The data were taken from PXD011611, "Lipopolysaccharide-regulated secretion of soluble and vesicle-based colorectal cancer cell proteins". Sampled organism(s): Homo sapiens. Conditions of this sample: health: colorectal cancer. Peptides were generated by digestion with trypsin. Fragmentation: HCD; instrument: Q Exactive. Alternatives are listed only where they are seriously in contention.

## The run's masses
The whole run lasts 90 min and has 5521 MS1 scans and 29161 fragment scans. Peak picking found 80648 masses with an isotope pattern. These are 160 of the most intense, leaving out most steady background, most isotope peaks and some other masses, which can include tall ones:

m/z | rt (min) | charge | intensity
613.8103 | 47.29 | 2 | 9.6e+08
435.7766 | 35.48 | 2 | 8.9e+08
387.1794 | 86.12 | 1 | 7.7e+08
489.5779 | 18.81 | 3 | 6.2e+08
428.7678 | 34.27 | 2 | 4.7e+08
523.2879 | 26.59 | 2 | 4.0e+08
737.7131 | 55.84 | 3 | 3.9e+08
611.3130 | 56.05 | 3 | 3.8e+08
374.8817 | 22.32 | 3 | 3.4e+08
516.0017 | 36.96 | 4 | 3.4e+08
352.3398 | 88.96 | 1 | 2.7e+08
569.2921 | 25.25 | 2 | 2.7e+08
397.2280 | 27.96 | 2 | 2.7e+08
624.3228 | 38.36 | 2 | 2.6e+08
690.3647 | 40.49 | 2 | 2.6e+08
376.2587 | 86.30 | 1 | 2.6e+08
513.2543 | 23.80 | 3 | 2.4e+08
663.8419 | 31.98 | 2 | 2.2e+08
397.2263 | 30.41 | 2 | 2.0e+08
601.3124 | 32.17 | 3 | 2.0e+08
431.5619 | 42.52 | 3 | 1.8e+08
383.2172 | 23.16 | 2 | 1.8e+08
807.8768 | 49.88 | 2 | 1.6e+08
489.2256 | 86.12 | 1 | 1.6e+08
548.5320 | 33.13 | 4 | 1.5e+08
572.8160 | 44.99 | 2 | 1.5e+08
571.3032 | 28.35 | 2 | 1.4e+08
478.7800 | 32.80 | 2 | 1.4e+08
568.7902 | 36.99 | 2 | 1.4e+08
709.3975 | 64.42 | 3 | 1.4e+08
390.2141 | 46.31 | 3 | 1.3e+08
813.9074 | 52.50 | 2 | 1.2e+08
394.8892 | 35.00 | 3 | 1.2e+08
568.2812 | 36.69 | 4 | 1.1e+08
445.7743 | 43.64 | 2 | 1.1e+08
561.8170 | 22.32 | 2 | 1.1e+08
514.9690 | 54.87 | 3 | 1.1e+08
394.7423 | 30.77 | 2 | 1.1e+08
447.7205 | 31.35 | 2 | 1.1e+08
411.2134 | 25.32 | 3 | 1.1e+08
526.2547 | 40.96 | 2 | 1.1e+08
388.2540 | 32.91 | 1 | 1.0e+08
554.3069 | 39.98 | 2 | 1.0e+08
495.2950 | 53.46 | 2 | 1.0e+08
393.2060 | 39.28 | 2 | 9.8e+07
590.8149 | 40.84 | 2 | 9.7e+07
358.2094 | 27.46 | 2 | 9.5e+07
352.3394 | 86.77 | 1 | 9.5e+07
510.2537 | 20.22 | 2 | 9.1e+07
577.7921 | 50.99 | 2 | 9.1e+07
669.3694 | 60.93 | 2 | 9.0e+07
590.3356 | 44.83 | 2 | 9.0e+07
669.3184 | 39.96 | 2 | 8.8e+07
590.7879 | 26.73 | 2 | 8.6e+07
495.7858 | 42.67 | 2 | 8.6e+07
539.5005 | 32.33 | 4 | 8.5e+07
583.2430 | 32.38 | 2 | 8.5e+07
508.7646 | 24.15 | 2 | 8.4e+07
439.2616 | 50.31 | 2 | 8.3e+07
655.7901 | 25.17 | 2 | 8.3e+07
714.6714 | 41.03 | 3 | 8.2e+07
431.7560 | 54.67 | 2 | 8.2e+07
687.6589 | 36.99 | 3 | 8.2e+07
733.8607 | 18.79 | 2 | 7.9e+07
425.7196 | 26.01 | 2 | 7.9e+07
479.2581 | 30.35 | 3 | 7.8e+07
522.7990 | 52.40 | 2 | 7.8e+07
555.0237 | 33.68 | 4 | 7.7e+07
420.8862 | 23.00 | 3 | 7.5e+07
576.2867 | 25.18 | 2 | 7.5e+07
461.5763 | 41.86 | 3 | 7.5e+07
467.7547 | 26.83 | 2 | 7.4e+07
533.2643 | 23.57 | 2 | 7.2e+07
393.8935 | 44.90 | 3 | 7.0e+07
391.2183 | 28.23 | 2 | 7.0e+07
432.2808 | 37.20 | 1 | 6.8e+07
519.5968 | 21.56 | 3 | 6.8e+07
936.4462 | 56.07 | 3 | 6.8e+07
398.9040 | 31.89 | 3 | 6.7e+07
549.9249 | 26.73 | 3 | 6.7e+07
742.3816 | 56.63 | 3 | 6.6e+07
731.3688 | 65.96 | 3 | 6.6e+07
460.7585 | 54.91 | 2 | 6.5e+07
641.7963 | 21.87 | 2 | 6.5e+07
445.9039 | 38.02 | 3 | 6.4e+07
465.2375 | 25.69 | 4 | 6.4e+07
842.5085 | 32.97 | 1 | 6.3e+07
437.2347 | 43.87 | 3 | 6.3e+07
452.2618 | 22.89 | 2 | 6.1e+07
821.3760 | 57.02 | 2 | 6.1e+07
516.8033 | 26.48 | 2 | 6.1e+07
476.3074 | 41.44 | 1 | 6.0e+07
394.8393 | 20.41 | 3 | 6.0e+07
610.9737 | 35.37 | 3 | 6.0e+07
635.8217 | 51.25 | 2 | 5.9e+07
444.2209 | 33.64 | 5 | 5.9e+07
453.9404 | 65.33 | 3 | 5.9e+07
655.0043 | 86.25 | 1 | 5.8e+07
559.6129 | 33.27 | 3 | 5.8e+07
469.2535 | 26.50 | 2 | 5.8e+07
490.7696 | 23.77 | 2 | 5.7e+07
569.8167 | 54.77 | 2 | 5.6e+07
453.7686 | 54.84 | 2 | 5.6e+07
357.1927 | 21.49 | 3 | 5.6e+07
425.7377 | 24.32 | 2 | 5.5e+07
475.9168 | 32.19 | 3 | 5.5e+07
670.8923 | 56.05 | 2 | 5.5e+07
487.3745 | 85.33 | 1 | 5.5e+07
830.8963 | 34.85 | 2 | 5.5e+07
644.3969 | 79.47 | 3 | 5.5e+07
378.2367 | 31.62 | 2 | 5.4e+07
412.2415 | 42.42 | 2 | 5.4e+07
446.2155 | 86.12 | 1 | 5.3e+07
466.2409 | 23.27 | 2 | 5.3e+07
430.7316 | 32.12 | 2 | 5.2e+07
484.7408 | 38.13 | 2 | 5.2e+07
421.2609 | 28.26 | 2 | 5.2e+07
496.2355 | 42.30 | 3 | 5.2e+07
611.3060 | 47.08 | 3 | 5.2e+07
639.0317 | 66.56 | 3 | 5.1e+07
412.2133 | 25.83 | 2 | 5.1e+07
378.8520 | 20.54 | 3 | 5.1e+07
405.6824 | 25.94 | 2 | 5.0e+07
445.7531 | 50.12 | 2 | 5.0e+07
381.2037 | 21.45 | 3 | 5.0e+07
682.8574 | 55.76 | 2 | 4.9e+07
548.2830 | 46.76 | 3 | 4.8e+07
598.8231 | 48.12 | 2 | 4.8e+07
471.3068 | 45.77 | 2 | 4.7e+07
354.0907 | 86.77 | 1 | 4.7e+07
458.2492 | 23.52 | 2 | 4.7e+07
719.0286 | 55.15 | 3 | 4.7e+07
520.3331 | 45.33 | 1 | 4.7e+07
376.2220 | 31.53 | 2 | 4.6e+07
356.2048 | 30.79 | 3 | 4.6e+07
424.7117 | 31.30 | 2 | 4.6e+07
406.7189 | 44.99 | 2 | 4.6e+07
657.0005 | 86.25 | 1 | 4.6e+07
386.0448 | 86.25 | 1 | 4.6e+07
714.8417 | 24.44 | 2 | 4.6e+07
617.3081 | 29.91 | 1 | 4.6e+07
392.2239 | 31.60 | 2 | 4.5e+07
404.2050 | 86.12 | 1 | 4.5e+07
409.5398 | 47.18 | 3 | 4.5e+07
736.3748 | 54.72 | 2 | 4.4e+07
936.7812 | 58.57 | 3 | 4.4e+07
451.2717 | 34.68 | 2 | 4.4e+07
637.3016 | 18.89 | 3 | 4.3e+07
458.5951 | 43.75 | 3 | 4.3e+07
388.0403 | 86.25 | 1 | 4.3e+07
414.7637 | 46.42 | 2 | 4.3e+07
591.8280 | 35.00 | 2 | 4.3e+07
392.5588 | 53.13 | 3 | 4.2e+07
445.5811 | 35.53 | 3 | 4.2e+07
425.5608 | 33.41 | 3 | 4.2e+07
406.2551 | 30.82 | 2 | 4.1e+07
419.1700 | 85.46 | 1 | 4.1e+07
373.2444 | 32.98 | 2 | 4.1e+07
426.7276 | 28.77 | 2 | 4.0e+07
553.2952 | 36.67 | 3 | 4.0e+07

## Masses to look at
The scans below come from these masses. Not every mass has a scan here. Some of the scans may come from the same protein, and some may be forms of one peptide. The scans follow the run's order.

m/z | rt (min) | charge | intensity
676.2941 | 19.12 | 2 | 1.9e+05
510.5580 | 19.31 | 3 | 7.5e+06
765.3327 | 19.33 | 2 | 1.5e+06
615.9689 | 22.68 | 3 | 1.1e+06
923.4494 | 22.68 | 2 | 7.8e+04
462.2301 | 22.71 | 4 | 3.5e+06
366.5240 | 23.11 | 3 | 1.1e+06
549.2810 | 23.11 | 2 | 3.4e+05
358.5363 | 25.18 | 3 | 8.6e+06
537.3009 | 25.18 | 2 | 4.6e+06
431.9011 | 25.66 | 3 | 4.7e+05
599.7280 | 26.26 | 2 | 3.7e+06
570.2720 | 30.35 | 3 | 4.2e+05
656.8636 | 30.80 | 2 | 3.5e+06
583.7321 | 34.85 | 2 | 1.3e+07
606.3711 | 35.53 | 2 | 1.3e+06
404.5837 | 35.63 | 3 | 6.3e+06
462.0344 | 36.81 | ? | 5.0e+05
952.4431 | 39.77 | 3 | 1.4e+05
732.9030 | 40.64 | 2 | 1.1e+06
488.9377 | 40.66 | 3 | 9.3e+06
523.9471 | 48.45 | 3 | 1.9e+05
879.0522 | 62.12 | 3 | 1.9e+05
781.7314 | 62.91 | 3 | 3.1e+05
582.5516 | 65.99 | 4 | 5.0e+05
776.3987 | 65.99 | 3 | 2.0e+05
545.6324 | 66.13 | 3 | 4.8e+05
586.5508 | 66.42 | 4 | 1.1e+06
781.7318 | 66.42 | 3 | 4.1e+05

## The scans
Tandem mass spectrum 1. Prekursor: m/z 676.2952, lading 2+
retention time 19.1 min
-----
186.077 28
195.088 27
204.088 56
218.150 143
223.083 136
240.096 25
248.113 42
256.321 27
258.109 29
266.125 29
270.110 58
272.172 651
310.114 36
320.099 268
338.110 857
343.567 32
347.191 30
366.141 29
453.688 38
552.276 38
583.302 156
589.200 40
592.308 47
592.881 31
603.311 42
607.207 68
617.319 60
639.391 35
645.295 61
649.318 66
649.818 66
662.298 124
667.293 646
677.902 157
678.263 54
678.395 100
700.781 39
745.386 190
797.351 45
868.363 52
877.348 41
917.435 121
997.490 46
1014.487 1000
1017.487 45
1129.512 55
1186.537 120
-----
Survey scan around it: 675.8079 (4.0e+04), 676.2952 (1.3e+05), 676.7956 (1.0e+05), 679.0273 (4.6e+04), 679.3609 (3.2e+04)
Ions assigned: 218.150 [y2 +AK], 347.191 [y3 +E], 603.311 [y5 +QQ], 745.386 [y7 +AA], 917.435 [y9 +GD], 1014.487 [y10 +P], 1129.512 [y11 +D], 1186.537 [y12 +G], 223.083 [b2 +(+27.99)-HG], 338.110 [b3 +D], 607.207 [b6 +PGD], 877.348 [b9 +AAQ], 320.099 [b3-H2O], 589.200 [b6-H2O], 366.141 [b8-H2O(2+)], 195.088 [a2], 310.114 [a3], 667.293 [precursor-H2O(2+)], 240.096 [int(QE-H2O)], 258.109 [int(QE)], 270.110 [int(GDP)]
Putative peptide: (+27.99)-HGDPGDAAQQEAK [fairly high]
Source protein: Programmed cell death protein 5 (PDCD5, O14737)

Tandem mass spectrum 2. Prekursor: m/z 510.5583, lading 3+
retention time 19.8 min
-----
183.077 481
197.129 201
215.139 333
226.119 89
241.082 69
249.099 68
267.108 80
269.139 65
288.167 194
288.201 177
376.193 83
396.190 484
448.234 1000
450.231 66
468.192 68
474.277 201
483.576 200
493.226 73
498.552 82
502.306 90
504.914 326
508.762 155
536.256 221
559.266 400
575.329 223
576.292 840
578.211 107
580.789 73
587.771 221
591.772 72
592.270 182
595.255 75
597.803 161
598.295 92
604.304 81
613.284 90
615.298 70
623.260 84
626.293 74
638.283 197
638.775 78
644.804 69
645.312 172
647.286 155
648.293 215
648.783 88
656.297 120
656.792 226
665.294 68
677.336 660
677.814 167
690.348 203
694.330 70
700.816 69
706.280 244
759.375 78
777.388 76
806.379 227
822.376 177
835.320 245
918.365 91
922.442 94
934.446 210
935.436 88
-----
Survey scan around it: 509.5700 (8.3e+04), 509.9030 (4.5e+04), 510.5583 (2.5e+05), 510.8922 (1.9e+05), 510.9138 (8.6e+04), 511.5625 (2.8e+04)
Ions assigned: 288.201 [y2 +LR], 448.234 [y3 +C(+57.02)], 576.292 [y4 +Q], 677.336 [y5 +T], 806.379 [y6 +E], 934.446 [y7 +Q], 536.256 [y8(2+) +H], 665.294 [y10(2+) +EE], 700.816 [y11(2+) +A], 559.266 [y4-NH3], 591.772 [y9-H2O(2+)], 592.270 [y9-NH3(2+)], 656.297 [y10-H2O(2+)], 656.792 [y10-NH3(2+)], 183.077 [b2-H2O], 578.211 [b5-H2O], 706.280 [b6-H2O], 835.320 [b7-H2O], 249.099 [int(EH-H2O)], 267.108 [int(EH)]
Putative peptide: EAEEHQETQC(+57.02)LR [high]
Source protein: Retinoic acid receptor responder protein 2 (RARRES2, Q99969)
Apparently also in the isolation window: ELNHM(+15.99)LSDTGNRK [z=3] - 474.277 [y4], 575.329 [y5], 690.348 [y6], 777.388 [y7]

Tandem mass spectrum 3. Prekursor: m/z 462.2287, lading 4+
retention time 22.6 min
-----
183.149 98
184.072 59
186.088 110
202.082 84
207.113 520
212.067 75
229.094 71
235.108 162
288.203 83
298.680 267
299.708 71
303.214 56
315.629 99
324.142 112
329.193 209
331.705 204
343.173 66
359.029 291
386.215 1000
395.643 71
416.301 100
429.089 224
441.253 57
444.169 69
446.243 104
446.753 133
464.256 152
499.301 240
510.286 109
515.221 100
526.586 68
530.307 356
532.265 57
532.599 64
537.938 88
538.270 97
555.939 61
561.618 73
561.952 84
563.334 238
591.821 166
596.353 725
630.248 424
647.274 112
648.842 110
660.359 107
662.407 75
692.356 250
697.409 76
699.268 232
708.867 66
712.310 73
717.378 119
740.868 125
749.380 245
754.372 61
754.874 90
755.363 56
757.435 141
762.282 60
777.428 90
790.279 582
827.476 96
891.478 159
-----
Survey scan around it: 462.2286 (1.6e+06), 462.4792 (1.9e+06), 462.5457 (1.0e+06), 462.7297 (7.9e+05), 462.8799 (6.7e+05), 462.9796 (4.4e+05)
Ions assigned: 303.214 [y2 +RK], 416.301 [y3 +I], 563.334 [y4 +M(+15.99)], 662.407 [y5 +V], 331.705 [y5(2+)], 777.428 [y6 +D], 891.478 [y7 +N], 446.243 [y7(2+)], 510.286 [y8(2+) +K], 591.821 [y9(2+) +Y], 648.842 [y10(2+) +N], 692.356 [y11(2+) +S], 749.380 [y12(2+) +N], 537.938 [y13(3+) +N], 561.618 [y14(3+) +A], 235.108 [b2 +YA], 299.708 [y5-CH4SO(2+)], 827.476 [y7-CH4SO], 660.359 [y11-CH4SO(2+)], 717.378 [y12-CH4SO(2+)], 740.868 [y12-NH3(2+)], 207.113 [a2], 538.270 [y13(3+)+i], 561.952 [y14(3+)+i]
Putative peptide: YANNSNYKNDVM(+15.99)IRK [high]
Source protein: Protein mago nashi homolog 2 (MAGOHB, Q96A72) (or a close relative)

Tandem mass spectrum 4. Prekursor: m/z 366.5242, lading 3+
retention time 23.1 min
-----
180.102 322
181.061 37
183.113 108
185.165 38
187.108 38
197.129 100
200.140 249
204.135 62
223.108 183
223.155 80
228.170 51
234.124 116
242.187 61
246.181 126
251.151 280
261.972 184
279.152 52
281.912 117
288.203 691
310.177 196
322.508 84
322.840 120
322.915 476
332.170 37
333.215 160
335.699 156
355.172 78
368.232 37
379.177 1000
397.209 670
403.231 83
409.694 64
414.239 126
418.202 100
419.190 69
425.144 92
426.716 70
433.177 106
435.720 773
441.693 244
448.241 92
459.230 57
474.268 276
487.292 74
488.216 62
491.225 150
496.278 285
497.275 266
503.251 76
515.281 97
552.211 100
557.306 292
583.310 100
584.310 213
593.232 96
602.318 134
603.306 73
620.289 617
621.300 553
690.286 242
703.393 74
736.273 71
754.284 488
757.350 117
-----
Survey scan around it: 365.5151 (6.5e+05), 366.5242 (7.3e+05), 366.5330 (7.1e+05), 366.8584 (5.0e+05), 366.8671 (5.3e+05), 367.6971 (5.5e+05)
Ions assigned: 246.181 [y2 +VK], 333.215 [y3 +S], 448.241 [y4 +D], 620.289 [y6 +GS(+27.99)], 757.350 [y7 +H], 379.177 [y7(2+)], 435.720 [y8(2+) +I], 228.170 [y2-H2O], 426.716 [y8-H2O(2+)], 200.140 [a2], 425.144 [int(HGS(+27.99)D)]
Putative peptide: NIIHGS(+27.99)DSVK [fairly high]
Source protein: Nucleoside diphosphate kinase B (NME2, P22392) (or a close relative)

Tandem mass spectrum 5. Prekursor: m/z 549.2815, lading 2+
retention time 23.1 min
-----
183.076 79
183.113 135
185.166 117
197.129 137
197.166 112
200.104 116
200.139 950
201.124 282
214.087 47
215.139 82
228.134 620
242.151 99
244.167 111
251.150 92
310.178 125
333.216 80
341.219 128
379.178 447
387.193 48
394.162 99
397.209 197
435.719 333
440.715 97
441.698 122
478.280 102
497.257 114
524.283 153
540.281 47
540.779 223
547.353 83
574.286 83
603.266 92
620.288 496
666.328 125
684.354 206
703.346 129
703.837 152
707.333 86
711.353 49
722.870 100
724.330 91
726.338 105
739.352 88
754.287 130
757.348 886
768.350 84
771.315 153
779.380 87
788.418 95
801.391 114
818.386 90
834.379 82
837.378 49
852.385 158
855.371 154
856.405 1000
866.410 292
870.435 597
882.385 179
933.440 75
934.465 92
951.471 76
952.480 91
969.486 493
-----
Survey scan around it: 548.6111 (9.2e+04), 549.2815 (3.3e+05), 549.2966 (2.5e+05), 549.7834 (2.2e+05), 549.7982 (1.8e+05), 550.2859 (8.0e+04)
Same neutral mass as scan 4, at another charge and at about the same time. Recurring here: that scan's y3, y6, y7, y7(2+) and y8(2+).
Ions assigned: 333.216 [y3 +SVK], 620.288 [y6 +GS(+27.99)D], 757.348 [y7 +H], 379.178 [y7(2+)], 870.435 [y8 +I], 435.719 [y8(2+)], 228.134 [b2 +NI], 341.219 [b3 +I], 478.280 [b4 +H], 852.385 [b8], 603.266 [y6-NH3], 834.379 [b8-H2O], 933.440 [b9-H2O], 200.139 [a2], 540.281 [precursor-H2O(2+)], 251.150 [int(IH)]
Putative peptide: NIIHGS(+27.99)DSVK [medium]; else NIIHGSDS(+27.99)VK [very low]
These differ only in where the modification sits.
Source protein: Nucleoside diphosphate kinase B (NME2, P22392) (or a close relative)

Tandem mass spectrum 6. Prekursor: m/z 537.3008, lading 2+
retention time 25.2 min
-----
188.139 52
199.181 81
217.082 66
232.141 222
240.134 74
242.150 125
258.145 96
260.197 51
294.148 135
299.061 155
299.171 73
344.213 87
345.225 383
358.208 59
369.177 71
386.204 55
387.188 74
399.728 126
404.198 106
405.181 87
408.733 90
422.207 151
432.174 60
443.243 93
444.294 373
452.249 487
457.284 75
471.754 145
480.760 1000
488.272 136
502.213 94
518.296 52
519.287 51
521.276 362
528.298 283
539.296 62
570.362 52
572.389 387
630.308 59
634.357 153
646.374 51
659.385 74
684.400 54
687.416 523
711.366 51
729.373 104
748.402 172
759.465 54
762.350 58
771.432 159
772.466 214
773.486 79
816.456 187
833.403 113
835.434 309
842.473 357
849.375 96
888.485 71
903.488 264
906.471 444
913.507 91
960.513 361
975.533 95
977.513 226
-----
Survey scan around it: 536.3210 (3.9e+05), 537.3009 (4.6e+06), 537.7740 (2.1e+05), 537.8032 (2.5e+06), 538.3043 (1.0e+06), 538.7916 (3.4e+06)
Ions assigned: 232.141 [y2 +GR], 345.225 [y3 +L], 444.294 [y4 +V], 572.389 [y5 +K], 687.416 [y6 +D], 344.213 [y6(2+)], 816.456 [y7 +E], 408.733 [y7(2+)], 903.488 [y8 +S], 452.249 [y8(2+)], 960.513 [y9 +G], 480.760 [y9(2+)], 258.145 [b3 +LGS], 387.188 [b4 +E], 502.213 [b5 +D], 630.308 [b6 +K], 729.373 [b7 +V], 399.728 [y7-H2O(2+)], 443.243 [y8-H2O(2+)], 471.754 [y9-H2O(2+)], 240.134 [b3-H2O], 369.177 [b4-H2O], 711.366 [b7-H2O], 528.298 [precursor-H2O(2+)], 217.082 [int(SE)]
Putative peptide: LGSEDKVLGR [high]
Source protein: Retinoic acid receptor responder protein 2 (RARRES2, Q99969)

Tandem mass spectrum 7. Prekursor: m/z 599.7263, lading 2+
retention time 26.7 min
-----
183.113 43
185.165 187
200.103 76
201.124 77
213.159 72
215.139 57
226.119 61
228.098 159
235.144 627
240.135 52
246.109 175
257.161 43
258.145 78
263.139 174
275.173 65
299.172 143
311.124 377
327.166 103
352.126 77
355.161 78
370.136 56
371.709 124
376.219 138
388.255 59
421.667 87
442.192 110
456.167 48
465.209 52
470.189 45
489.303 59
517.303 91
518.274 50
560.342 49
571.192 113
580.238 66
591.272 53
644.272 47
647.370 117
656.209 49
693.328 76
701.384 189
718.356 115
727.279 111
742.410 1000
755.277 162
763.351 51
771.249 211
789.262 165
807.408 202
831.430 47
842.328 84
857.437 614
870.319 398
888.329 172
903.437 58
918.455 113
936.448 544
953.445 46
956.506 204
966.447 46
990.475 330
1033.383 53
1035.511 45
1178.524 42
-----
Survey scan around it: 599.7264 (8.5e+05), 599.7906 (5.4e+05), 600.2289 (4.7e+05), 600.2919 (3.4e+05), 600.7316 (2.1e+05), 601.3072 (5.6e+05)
Ions assigned: 311.124 [y2 +YE], 456.167 [b4], 571.192 [b5 +D], 789.262 [b6 +W(+31.99)], 888.329 [b7 +V], 771.249 [b6-H2O], 870.319 [b7-H2O], 1033.383 [b8-H2O]
Putative peptide: SC(+57.02)AHDW(+31.99)VYE [fairly high]
Source protein: Nucleoside diphosphate kinase B (NME2, P22392) (or a close relative)

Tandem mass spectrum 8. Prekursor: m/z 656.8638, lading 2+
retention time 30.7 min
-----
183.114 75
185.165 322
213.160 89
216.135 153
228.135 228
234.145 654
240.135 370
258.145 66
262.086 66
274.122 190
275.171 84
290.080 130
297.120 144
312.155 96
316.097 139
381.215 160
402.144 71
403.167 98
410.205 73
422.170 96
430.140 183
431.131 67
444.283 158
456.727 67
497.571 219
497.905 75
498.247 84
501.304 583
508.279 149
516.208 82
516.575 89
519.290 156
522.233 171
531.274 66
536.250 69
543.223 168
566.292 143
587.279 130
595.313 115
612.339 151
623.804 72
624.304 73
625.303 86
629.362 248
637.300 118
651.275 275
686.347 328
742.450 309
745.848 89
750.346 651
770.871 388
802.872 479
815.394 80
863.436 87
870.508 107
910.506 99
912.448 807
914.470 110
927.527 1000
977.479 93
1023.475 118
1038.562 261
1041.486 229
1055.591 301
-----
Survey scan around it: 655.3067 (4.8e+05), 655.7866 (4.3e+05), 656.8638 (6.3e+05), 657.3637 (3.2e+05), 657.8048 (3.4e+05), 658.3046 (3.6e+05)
Ions assigned: 234.145 [y2 +SK], 444.283 [y4 +PI], 501.304 [y5 +G], 629.362 [y6 +Q], 742.450 [y7 +L], 870.508 [y8 +Q], 927.527 [y9 +G], 1055.591 [y10 +Q], 258.145 [b3 +GTV], 216.135 [y2-H2O], 612.339 [y6-NH3], 910.506 [y9-NH3], 1038.562 [y10-NH3], 519.290 [y10-H2O(2+)], 240.135 [b3-H2O]
Putative peptide: GTVQGQLQGPISK [high]
Source protein: Acylphosphatase-1 (ACYP1, P07311)
Apparently also in the isolation window: IC(+57.02)EPGYSPTYK [z=2] - 274.122 [b2], 403.167 [b3], 508.279 [y4], 595.313 [y5], 815.394 [y7], 912.448 [y8], 1041.486 [y9]

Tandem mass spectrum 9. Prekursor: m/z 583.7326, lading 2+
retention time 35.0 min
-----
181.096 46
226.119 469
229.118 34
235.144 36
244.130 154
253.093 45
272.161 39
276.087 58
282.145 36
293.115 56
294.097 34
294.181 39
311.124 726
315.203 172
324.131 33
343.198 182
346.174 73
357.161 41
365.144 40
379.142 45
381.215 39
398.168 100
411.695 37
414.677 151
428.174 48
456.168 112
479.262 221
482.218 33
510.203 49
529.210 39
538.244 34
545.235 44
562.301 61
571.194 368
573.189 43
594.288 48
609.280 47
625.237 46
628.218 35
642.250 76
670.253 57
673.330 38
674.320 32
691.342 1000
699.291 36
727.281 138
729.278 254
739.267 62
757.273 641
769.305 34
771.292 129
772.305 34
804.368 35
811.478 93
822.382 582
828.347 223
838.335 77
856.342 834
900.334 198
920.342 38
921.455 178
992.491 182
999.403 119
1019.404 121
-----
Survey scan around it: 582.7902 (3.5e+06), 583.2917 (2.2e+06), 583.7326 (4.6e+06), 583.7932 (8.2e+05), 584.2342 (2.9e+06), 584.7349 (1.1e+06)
Compared with scan 7, the neutral mass is about 31.99 Da lighter. The peaks in common include that scan's b4, b5 and y2. Moved by the same mass: scan 7's b6 to 757.273, b7 to 856.342.
Ions assigned: 311.124 [y2 +YE], 456.168 [b4], 571.194 [b5 +D], 757.273 [b6 +W], 379.142 [b6(2+)], 856.342 [b7 +V], 1019.404 [b8 +Y], 510.203 [b8(2+)], 293.115 [y2-H2O], 739.267 [b6-H2O], 838.335 [b7-H2O], 428.174 [a4], 729.278 [a6], 828.347 [a7], 324.131 [int(AHD)], 538.244 [int(HDWV)]
Putative peptide: SC(+57.02)AHDWVYE [high]
Source protein: Nucleoside diphosphate kinase B (NME2, P22392) (or a close relative)
Apparently also in the isolation window: ATAVMPDGQFK [z=2] - 244.130 [b3], 294.181 [y2], 343.198 [b4], 479.262 [y4], 594.288 [y5], 691.342 [y6], 822.382 [y7], 921.455 [y8], 992.491 [y9]

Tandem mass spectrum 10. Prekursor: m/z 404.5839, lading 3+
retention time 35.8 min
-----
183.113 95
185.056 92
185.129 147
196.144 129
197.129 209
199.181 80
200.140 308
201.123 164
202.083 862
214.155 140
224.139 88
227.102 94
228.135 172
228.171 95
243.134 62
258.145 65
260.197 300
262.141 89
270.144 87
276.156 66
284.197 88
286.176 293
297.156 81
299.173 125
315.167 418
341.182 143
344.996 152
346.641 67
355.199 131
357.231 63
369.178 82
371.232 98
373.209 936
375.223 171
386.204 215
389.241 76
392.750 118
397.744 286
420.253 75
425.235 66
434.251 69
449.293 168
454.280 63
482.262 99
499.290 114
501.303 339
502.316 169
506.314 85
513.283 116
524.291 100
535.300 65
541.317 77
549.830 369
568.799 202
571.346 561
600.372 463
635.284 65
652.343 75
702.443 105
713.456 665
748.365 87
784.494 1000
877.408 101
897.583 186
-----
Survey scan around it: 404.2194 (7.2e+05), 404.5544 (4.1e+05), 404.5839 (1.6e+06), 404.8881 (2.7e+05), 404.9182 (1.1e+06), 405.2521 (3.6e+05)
Ions assigned: 276.156 [y2 +EK], 373.209 [y3 +P], 501.303 [y4 +K], 600.372 [y5 +V], 713.456 [y6 +L], 357.231 [y6(2+)], 784.494 [y7 +A], 392.750 [y7(2+)], 897.583 [y8 +L], 449.293 [y8(2+)], 506.314 [y9(2+) +N], 549.830 [y10(2+) +S], 201.123 [b2 +LS], 315.167 [b3 +N], 499.290 [b5 +LA], 258.145 [y2-H2O], 355.199 [y3-H2O], 541.317 [y10-NH3(2+)], 183.113 [b2-H2O], 297.156 [b3-H2O], 482.262 [b5-NH3], 185.129 [int(LA)], 200.140 [int(NL-CO)], 202.083 [int(SN)], 227.102 [int(PE)], 228.135 [int(NL)], 228.171 [int(VK)], 284.197 [int(ALV)], 299.173 [int(NLA)], 386.204 [int(SNLA)]
Putative peptide: LSNLALVKPEK [high]
Source protein: Programmed cell death protein 5 (PDCD5, O14737)

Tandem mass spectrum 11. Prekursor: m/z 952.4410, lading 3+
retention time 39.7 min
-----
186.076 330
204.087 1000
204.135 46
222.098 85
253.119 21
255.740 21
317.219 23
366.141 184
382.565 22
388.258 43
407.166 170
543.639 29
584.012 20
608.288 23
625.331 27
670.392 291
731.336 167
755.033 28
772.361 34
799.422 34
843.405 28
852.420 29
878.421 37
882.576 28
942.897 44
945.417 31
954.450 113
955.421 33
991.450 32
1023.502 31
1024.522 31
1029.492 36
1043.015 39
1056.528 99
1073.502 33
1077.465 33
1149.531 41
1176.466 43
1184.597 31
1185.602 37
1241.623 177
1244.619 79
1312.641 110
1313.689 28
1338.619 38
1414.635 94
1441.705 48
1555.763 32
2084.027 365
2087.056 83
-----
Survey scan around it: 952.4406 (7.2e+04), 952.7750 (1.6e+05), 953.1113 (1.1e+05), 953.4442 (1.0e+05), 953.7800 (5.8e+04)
Ions assigned: 204.135 [y2 +GK], 317.219 [y3 +L], 388.258 [y4 +A], 670.392 [y7 +PGQ], 799.422 [y8 +E], 1056.528 [y10 +EQ], 1184.597 [y12 +GA], 1241.623 [y13 +G], 1312.641 [y14 +A], 1441.705 [y15 +E], 772.361 [b7], 843.405 [b8 +A], 1414.635 [b14], 625.331 [b6-H2O], 186.076 [HexNAc-H2O oxonium], 204.087 [HexNAc oxonium], 366.141 [HexHexNAc oxonium], 2084.027 [Y0], 1185.602 [y12+i]
Putative peptide: EAEVT(+771.29)LEAGGAEQEPGQALGK [fairly high]
Source protein: Cadherin-3 (CDH3, P22223)

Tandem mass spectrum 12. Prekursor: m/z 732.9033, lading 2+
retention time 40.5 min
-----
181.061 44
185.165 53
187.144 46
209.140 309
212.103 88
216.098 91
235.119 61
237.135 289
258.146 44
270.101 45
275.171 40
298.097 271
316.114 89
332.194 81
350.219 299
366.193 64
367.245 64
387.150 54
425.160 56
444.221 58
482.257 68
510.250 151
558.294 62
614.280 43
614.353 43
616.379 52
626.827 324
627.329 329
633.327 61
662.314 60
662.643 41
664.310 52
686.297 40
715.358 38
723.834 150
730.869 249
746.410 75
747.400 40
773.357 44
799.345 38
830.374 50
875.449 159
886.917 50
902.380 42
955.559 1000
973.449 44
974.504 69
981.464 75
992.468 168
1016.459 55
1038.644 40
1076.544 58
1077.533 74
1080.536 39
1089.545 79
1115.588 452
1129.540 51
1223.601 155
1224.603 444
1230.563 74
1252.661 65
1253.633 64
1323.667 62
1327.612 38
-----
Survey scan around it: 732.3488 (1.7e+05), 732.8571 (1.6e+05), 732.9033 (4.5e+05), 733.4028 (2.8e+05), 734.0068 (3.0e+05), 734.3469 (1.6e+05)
Ions assigned: 616.379 [y5], 955.559 [y8 +PIE], 1115.588 [y9 +C(+57.02)], 558.294 [y9(2+)], 626.827 [y10(2+) +H], 350.219 [b3 +LVH], 510.250 [b4 +C(+57.02)], 185.165 [a2], 482.257 [a4], 627.329 [y10(2+)+i]
Putative peptide: LVHC(+57.02)PIETQVLR [fairly high]
Source protein: Retinoic acid receptor responder protein 2 (RARRES2, Q99969)

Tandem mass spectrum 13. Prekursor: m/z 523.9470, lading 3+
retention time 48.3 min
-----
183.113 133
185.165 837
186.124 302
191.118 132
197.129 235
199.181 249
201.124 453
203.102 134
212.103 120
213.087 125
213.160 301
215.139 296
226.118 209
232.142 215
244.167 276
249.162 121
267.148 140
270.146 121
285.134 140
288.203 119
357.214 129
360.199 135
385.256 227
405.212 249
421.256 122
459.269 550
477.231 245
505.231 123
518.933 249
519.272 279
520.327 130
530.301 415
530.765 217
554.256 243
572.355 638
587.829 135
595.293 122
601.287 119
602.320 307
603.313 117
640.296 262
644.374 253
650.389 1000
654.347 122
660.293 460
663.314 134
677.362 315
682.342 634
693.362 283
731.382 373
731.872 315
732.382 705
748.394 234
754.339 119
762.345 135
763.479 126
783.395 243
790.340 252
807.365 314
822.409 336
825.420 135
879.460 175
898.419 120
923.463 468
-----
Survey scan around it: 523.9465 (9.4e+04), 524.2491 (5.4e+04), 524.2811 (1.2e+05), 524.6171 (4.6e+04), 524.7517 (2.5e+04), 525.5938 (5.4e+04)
Ions assigned: 244.167 [y4(2+)], 650.389 [y5 +Y], 763.479 [y6 +L], 660.293 [b7], 807.365 [b8 +F], 357.214 [y3-NH3], 748.394 [y13-NH3(2+)], 790.340 [b8-NH3]
Putative peptide: GADKSSNFLYLQVK [fairly high]
Source protein: Protein HTATIP2 (HTATIP2, Q9BUP3)

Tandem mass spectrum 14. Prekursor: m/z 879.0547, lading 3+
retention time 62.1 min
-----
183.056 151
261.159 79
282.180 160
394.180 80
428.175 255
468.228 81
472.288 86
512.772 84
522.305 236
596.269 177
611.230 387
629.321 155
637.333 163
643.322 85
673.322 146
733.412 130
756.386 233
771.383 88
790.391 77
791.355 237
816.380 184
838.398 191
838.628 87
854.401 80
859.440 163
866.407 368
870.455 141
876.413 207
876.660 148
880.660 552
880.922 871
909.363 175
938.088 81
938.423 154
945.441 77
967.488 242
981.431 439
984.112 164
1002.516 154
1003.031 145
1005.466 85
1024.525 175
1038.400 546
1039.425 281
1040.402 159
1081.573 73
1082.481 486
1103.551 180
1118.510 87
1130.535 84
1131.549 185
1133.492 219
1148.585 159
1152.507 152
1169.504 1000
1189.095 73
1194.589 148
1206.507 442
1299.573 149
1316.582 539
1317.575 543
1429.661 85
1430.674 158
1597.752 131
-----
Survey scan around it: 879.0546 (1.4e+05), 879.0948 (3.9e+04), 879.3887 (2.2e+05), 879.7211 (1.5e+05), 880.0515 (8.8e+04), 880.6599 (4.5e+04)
Ions assigned: 522.305 [y4], 637.333 [y5 +D], 866.407 [y7 +ND], 981.431 [y8 +D], 1082.481 [y9 +T], 1169.504 [y10 +S], 1316.582 [y11 +F], 1429.661 [y12 +L], 1597.752 [y14 +PA], 394.180 [b3 +VFM(+15.99)], 611.230 [b5 +GC(+57.02)], 909.363 [b8 +P(+15.99)GQ], 1038.400 [b9 +E], 1206.507 [b11 +PA], 282.180 [int(PAL)], 596.269 [int(P(+15.99)GQEPA)], 1317.575 [y11+i]
Putative peptide: VFM(+15.99)GC(+57.02)P(+15.99)GQEPALFSTDNDDFTVR [medium]
Source protein: Cadherin-3 (CDH3, P22223), if the peptide is right

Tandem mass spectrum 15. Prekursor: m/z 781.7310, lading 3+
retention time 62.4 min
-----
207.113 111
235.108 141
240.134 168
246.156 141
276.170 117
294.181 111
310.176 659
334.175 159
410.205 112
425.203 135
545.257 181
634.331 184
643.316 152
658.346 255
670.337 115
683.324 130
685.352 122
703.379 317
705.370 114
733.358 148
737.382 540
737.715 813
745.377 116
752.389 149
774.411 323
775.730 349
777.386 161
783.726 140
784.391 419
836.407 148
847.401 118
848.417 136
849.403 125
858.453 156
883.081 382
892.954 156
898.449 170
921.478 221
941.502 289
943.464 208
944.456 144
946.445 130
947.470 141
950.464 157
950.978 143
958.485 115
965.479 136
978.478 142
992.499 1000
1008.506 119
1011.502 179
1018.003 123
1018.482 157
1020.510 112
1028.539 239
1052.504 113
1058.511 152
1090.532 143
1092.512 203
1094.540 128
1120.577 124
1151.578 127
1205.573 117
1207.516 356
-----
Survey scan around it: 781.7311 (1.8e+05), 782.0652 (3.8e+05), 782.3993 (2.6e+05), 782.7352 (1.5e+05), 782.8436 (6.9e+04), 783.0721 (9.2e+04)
Ions assigned: 310.176 [y2 +YK], 425.203 [y3 +D], 992.499 [y8], 1120.577 [y9 +K], 634.331 [y10(2+) +F], 1028.539 [y16(2+)], 545.257 [b5], 658.346 [b6 +I], 745.377 [b7 +S], 858.453 [b8 +L], 1058.511 [b9-H2O], 1205.573 [b10-H2O], 950.978 [b16-H2O(2+)], 1008.506 [b17-H2O(2+)], 1090.532 [b18-NH3(2+)], 775.730 [precursor-H2O(3+)], 683.324 [int(PEELVD)]
Putative peptide: SAEKEISLW(+31.99)FKPEELVDYK [fairly high]
Source protein: Nucleoside diphosphate kinase B (NME2, P22392)

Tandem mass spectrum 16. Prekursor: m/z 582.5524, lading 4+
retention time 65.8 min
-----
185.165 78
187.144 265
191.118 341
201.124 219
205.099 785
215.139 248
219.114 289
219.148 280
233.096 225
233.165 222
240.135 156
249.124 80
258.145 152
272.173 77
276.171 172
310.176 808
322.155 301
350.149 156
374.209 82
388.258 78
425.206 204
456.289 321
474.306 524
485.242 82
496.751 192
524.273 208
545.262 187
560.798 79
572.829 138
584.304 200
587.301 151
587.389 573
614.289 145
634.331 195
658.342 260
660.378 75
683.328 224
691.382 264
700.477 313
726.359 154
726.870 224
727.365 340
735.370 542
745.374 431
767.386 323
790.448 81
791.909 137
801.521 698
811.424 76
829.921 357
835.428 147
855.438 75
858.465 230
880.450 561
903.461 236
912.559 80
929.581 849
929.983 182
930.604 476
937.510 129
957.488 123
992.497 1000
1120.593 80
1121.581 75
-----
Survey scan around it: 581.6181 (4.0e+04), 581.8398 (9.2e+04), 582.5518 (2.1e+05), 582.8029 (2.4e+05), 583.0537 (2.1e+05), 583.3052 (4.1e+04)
Compared with scan 15, the neutral mass is about 15.99 Da lighter. Recurring here: that scan's b6, b7, b8, y2, y3, y8, y9 and y10(2+).
Ions assigned: 310.176 [y2 +YK], 425.206 [y3 +D], 524.273 [y4 +V], 992.497 [y8], 496.751 [y8(2+)], 1120.593 [y9 +K], 560.798 [y9(2+)], 634.331 [y10(2+) +F], 735.370 [y11(2+) +W(+15.99)], 791.909 [y12(2+) +L], 835.428 [y13(2+) +S], 545.262 [b5], 658.342 [b6 +I], 745.374 [b7 +S], 858.465 [b8 +L], 726.359 [y11-H2O(2+)], 727.365 [b7-H2O], 683.328 [int(PEELVD)]
Putative peptide: SAEKEISLW(+15.99)FKPEELVDYK [fairly high]
Source protein: Nucleoside diphosphate kinase B (NME2, P22392)

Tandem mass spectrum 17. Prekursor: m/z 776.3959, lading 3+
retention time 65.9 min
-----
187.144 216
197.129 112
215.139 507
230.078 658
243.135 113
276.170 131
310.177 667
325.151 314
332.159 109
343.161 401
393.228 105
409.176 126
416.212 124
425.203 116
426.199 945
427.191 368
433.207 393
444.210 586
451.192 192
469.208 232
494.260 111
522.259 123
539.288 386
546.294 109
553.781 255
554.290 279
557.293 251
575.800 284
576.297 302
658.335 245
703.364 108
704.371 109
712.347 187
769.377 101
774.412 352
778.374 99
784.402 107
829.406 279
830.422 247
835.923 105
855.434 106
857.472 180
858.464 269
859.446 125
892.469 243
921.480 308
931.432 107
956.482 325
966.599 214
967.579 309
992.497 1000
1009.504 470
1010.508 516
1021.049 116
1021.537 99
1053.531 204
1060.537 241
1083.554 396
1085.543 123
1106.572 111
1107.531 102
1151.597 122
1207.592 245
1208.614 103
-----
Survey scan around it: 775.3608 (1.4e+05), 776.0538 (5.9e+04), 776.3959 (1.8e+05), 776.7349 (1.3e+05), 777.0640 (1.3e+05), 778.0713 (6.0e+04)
Ions assigned: 310.177 [y2 +YK], 425.203 [y3 +D], 992.497 [y8], 956.482 [y15(2+)], 416.212 [b4], 658.335 [b6 +EI], 858.464 [b8 +SL], 1060.537 [b9 +W(+15.99)], 1207.592 [b10 +F], 1009.504 [b17(2+)], 522.259 [b9-NH3(2+)]
Putative peptide: SAEKEISLW(+15.99)FKPEELVDYK [low]
Source protein: Nucleoside diphosphate kinase B (NME2, P22392), if the peptide is right

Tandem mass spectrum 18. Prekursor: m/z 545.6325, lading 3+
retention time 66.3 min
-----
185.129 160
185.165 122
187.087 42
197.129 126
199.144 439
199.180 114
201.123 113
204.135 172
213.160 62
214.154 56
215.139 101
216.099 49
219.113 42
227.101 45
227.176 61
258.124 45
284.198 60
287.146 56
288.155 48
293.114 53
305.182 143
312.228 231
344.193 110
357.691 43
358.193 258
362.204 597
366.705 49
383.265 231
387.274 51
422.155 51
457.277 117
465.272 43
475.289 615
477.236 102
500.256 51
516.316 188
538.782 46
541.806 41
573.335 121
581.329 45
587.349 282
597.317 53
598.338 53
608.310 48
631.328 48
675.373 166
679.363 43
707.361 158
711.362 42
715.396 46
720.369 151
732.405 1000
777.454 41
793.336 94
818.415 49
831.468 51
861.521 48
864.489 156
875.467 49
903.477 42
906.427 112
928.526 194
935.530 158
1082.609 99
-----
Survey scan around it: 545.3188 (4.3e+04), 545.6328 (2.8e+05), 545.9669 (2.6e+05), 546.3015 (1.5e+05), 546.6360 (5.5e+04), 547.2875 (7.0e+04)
Ions assigned: -
Putative peptide: none found

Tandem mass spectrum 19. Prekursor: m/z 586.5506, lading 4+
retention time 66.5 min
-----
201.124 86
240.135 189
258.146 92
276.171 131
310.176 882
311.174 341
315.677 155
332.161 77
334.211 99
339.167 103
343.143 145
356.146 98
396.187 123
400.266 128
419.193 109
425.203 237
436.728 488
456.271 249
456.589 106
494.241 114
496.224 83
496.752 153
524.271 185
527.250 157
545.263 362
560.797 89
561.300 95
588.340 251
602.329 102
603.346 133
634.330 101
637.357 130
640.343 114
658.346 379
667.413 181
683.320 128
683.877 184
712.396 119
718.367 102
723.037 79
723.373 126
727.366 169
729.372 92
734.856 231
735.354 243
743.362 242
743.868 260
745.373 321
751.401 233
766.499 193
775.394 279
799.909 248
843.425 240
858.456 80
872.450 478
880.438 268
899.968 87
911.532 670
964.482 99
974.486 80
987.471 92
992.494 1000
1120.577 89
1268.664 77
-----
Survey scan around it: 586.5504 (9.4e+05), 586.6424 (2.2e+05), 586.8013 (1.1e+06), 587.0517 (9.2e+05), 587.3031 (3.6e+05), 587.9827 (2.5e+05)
Same neutral mass as scan 15, at another charge, but 4 min later. Recurring here: scan 15's b6, b7, b8, y2, y3, y8, y9 and y10(2+).
Ions assigned: 310.176 [y2 +YK], 425.203 [y3 +D], 524.271 [y4 +V], 637.357 [y5 +L], 992.494 [y8 +PEE], 496.752 [y8(2+)], 1120.577 [y9 +K], 560.797 [y9(2+)], 634.330 [y10(2+) +F], 743.362 [y11(2+) +W(+31.99)], 799.909 [y12(2+) +L], 843.425 [y13(2+) +S], 899.968 [y14(2+) +I], 964.482 [y15(2+) +E], 545.263 [b5], 658.346 [b6 +I], 745.373 [b7 +S], 858.456 [b8 +L], 974.486 [y8-H2O], 734.856 [y11-NH3(2+)], 527.250 [b5-H2O], 727.366 [b7-H2O], 201.124 [int(IS)], 240.135 [int(EK-H2O)], 258.146 [int(EK)], 276.171 [int(FK)], 332.161 [int(LW(+31.99))], 356.146 [int(PEE)], 419.193 [int(SLW(+31.99))], 494.241 [int(W(+31.99)FK)], 683.320 [int(PEELVD)], 561.300 [y9(2+)+i], 735.354 [y11-NH3(2+)+i], 743.868 [y11(2+)+i]
Putative peptide: SAEKEISLW(+31.99)FKPEELVDYK [fairly high]
Source protein: Nucleoside diphosphate kinase B (NME2, P22392)

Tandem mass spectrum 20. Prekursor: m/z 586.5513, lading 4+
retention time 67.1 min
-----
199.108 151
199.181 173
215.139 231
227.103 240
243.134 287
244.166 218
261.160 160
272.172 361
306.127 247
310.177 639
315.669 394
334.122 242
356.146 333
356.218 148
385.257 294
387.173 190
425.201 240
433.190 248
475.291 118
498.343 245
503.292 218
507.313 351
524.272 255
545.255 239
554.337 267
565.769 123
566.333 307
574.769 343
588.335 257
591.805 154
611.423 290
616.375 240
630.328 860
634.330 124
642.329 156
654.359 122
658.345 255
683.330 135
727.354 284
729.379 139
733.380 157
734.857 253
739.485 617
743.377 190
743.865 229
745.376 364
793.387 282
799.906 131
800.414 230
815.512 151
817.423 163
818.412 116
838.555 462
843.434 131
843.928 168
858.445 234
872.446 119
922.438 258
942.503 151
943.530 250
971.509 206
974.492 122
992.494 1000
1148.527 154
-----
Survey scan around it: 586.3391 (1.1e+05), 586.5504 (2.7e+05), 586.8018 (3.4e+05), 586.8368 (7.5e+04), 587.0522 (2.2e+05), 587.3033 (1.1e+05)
Same precursor as scan 19. Recurring here: that scan's y2, y3, y4, y8, y10(2+), y11(2+), y12(2+) and y13(2+).
Ions assigned: 310.177 [y2 +YK], 425.201 [y3 +D], 524.272 [y4 +V], 992.494 [y8], 634.330 [y10(2+) +FK], 743.377 [y11(2+) +W(+31.99)], 799.906 [y12(2+) +L], 843.434 [y13(2+) +S], 545.255 [b5], 658.345 [b6 +I], 745.376 [b7 +S], 858.445 [b8 +L], 974.492 [y8-H2O], 734.857 [y11-NH3(2+)], 727.354 [b7-H2O], 356.146 [int(PEE)], 800.414 [y12(2+)+i], 843.928 [y13(2+)+i]
Putative peptide: SAEKEISLW(+31.99)FKPEELVDYK [fairly high]
Source protein: Nucleoside diphosphate kinase B (NME2, P22392)

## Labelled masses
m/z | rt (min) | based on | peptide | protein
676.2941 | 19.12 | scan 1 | (+27.99)-HGDPGDAAQQEAK | PDCD5
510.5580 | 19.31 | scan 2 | EAEEHQETQC(+57.02)LR | RARRES2
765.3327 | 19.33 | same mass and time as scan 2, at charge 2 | EAEEHQETQC(+57.02)LR | RARRES2
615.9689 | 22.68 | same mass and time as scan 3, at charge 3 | YANNSNYKNDVM(+15.99)IRK | MAGOHB (or a close relative)
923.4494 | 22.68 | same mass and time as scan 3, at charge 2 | YANNSNYKNDVM(+15.99)IRK | MAGOHB (or a close relative)
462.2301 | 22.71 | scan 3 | YANNSNYKNDVM(+15.99)IRK | MAGOHB (or a close relative)
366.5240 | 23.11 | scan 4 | NIIHGS(+27.99)DSVK | NME2 (or a close relative)
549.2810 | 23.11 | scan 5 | NIIHGS(+27.99)DSVK (site uncertain) | NME2 (or a close relative)
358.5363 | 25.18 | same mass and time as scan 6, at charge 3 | LGSEDKVLGR | RARRES2
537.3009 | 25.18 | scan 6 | LGSEDKVLGR | RARRES2
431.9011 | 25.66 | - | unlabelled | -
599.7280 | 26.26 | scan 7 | SC(+57.02)AHDW(+31.99)VYE | NME2 (or a close relative)
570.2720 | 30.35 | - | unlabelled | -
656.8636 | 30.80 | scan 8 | GTVQGQLQGPISK | ACYP1
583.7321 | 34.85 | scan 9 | SC(+57.02)AHDWVYE | NME2 (or a close relative)
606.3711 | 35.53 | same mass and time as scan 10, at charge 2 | LSNLALVKPEK | PDCD5
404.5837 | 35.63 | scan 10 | LSNLALVKPEK | PDCD5
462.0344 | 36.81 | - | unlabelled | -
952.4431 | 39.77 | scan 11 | EAEVT(+771.29)LEAGGAEQEPGQALGK | CDH3
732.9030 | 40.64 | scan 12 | LVHC(+57.02)PIETQVLR | RARRES2
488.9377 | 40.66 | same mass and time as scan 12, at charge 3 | LVHC(+57.02)PIETQVLR | RARRES2
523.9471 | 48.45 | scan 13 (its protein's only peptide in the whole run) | GADKSSNFLYLQVK | HTATIP2 (rests on one peptide)
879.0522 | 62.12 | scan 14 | VFM(+15.99)GC(+57.02)P(+15.99)GQEPALFSTDNDDFTVR (uncertain) | CDH3, if the peptide is right
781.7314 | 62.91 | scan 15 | SAEKEISLW(+31.99)FKPEELVDYK | NME2
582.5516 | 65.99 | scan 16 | SAEKEISLW(+15.99)FKPEELVDYK | NME2
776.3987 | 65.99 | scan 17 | SAEKEISLW(+15.99)FKPEELVDYK (only a guess) | NME2, if the peptide is right
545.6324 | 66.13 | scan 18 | unlabelled | -
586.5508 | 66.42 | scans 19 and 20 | SAEKEISLW(+31.99)FKPEELVDYK | NME2
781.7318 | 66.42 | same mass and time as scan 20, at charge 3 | SAEKEISLW(+31.99)FKPEELVDYK | NME2

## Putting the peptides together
- Scans 1 and 10: 2 peptides of Programmed cell death protein 5 (PDCD5, O14737). These scans cover residues 21-33 and 56-66 of its 125 residues.
- Scans 2, 6 and 12: 3 peptides of Retinoic acid receptor responder protein 2 (RARRES2, Q99969). These scans cover residues 104-137 of its 163 residues.
- Scans 4, 5, 7, 9, 15, 16, 19 and 20: 3 peptides of Nucleoside diphosphate kinase B (NME2, P22392). These scans cover residues 115-152 of its 152 residues. 2 of the peptides could also come from a close relative. Scan 17 may belong here too.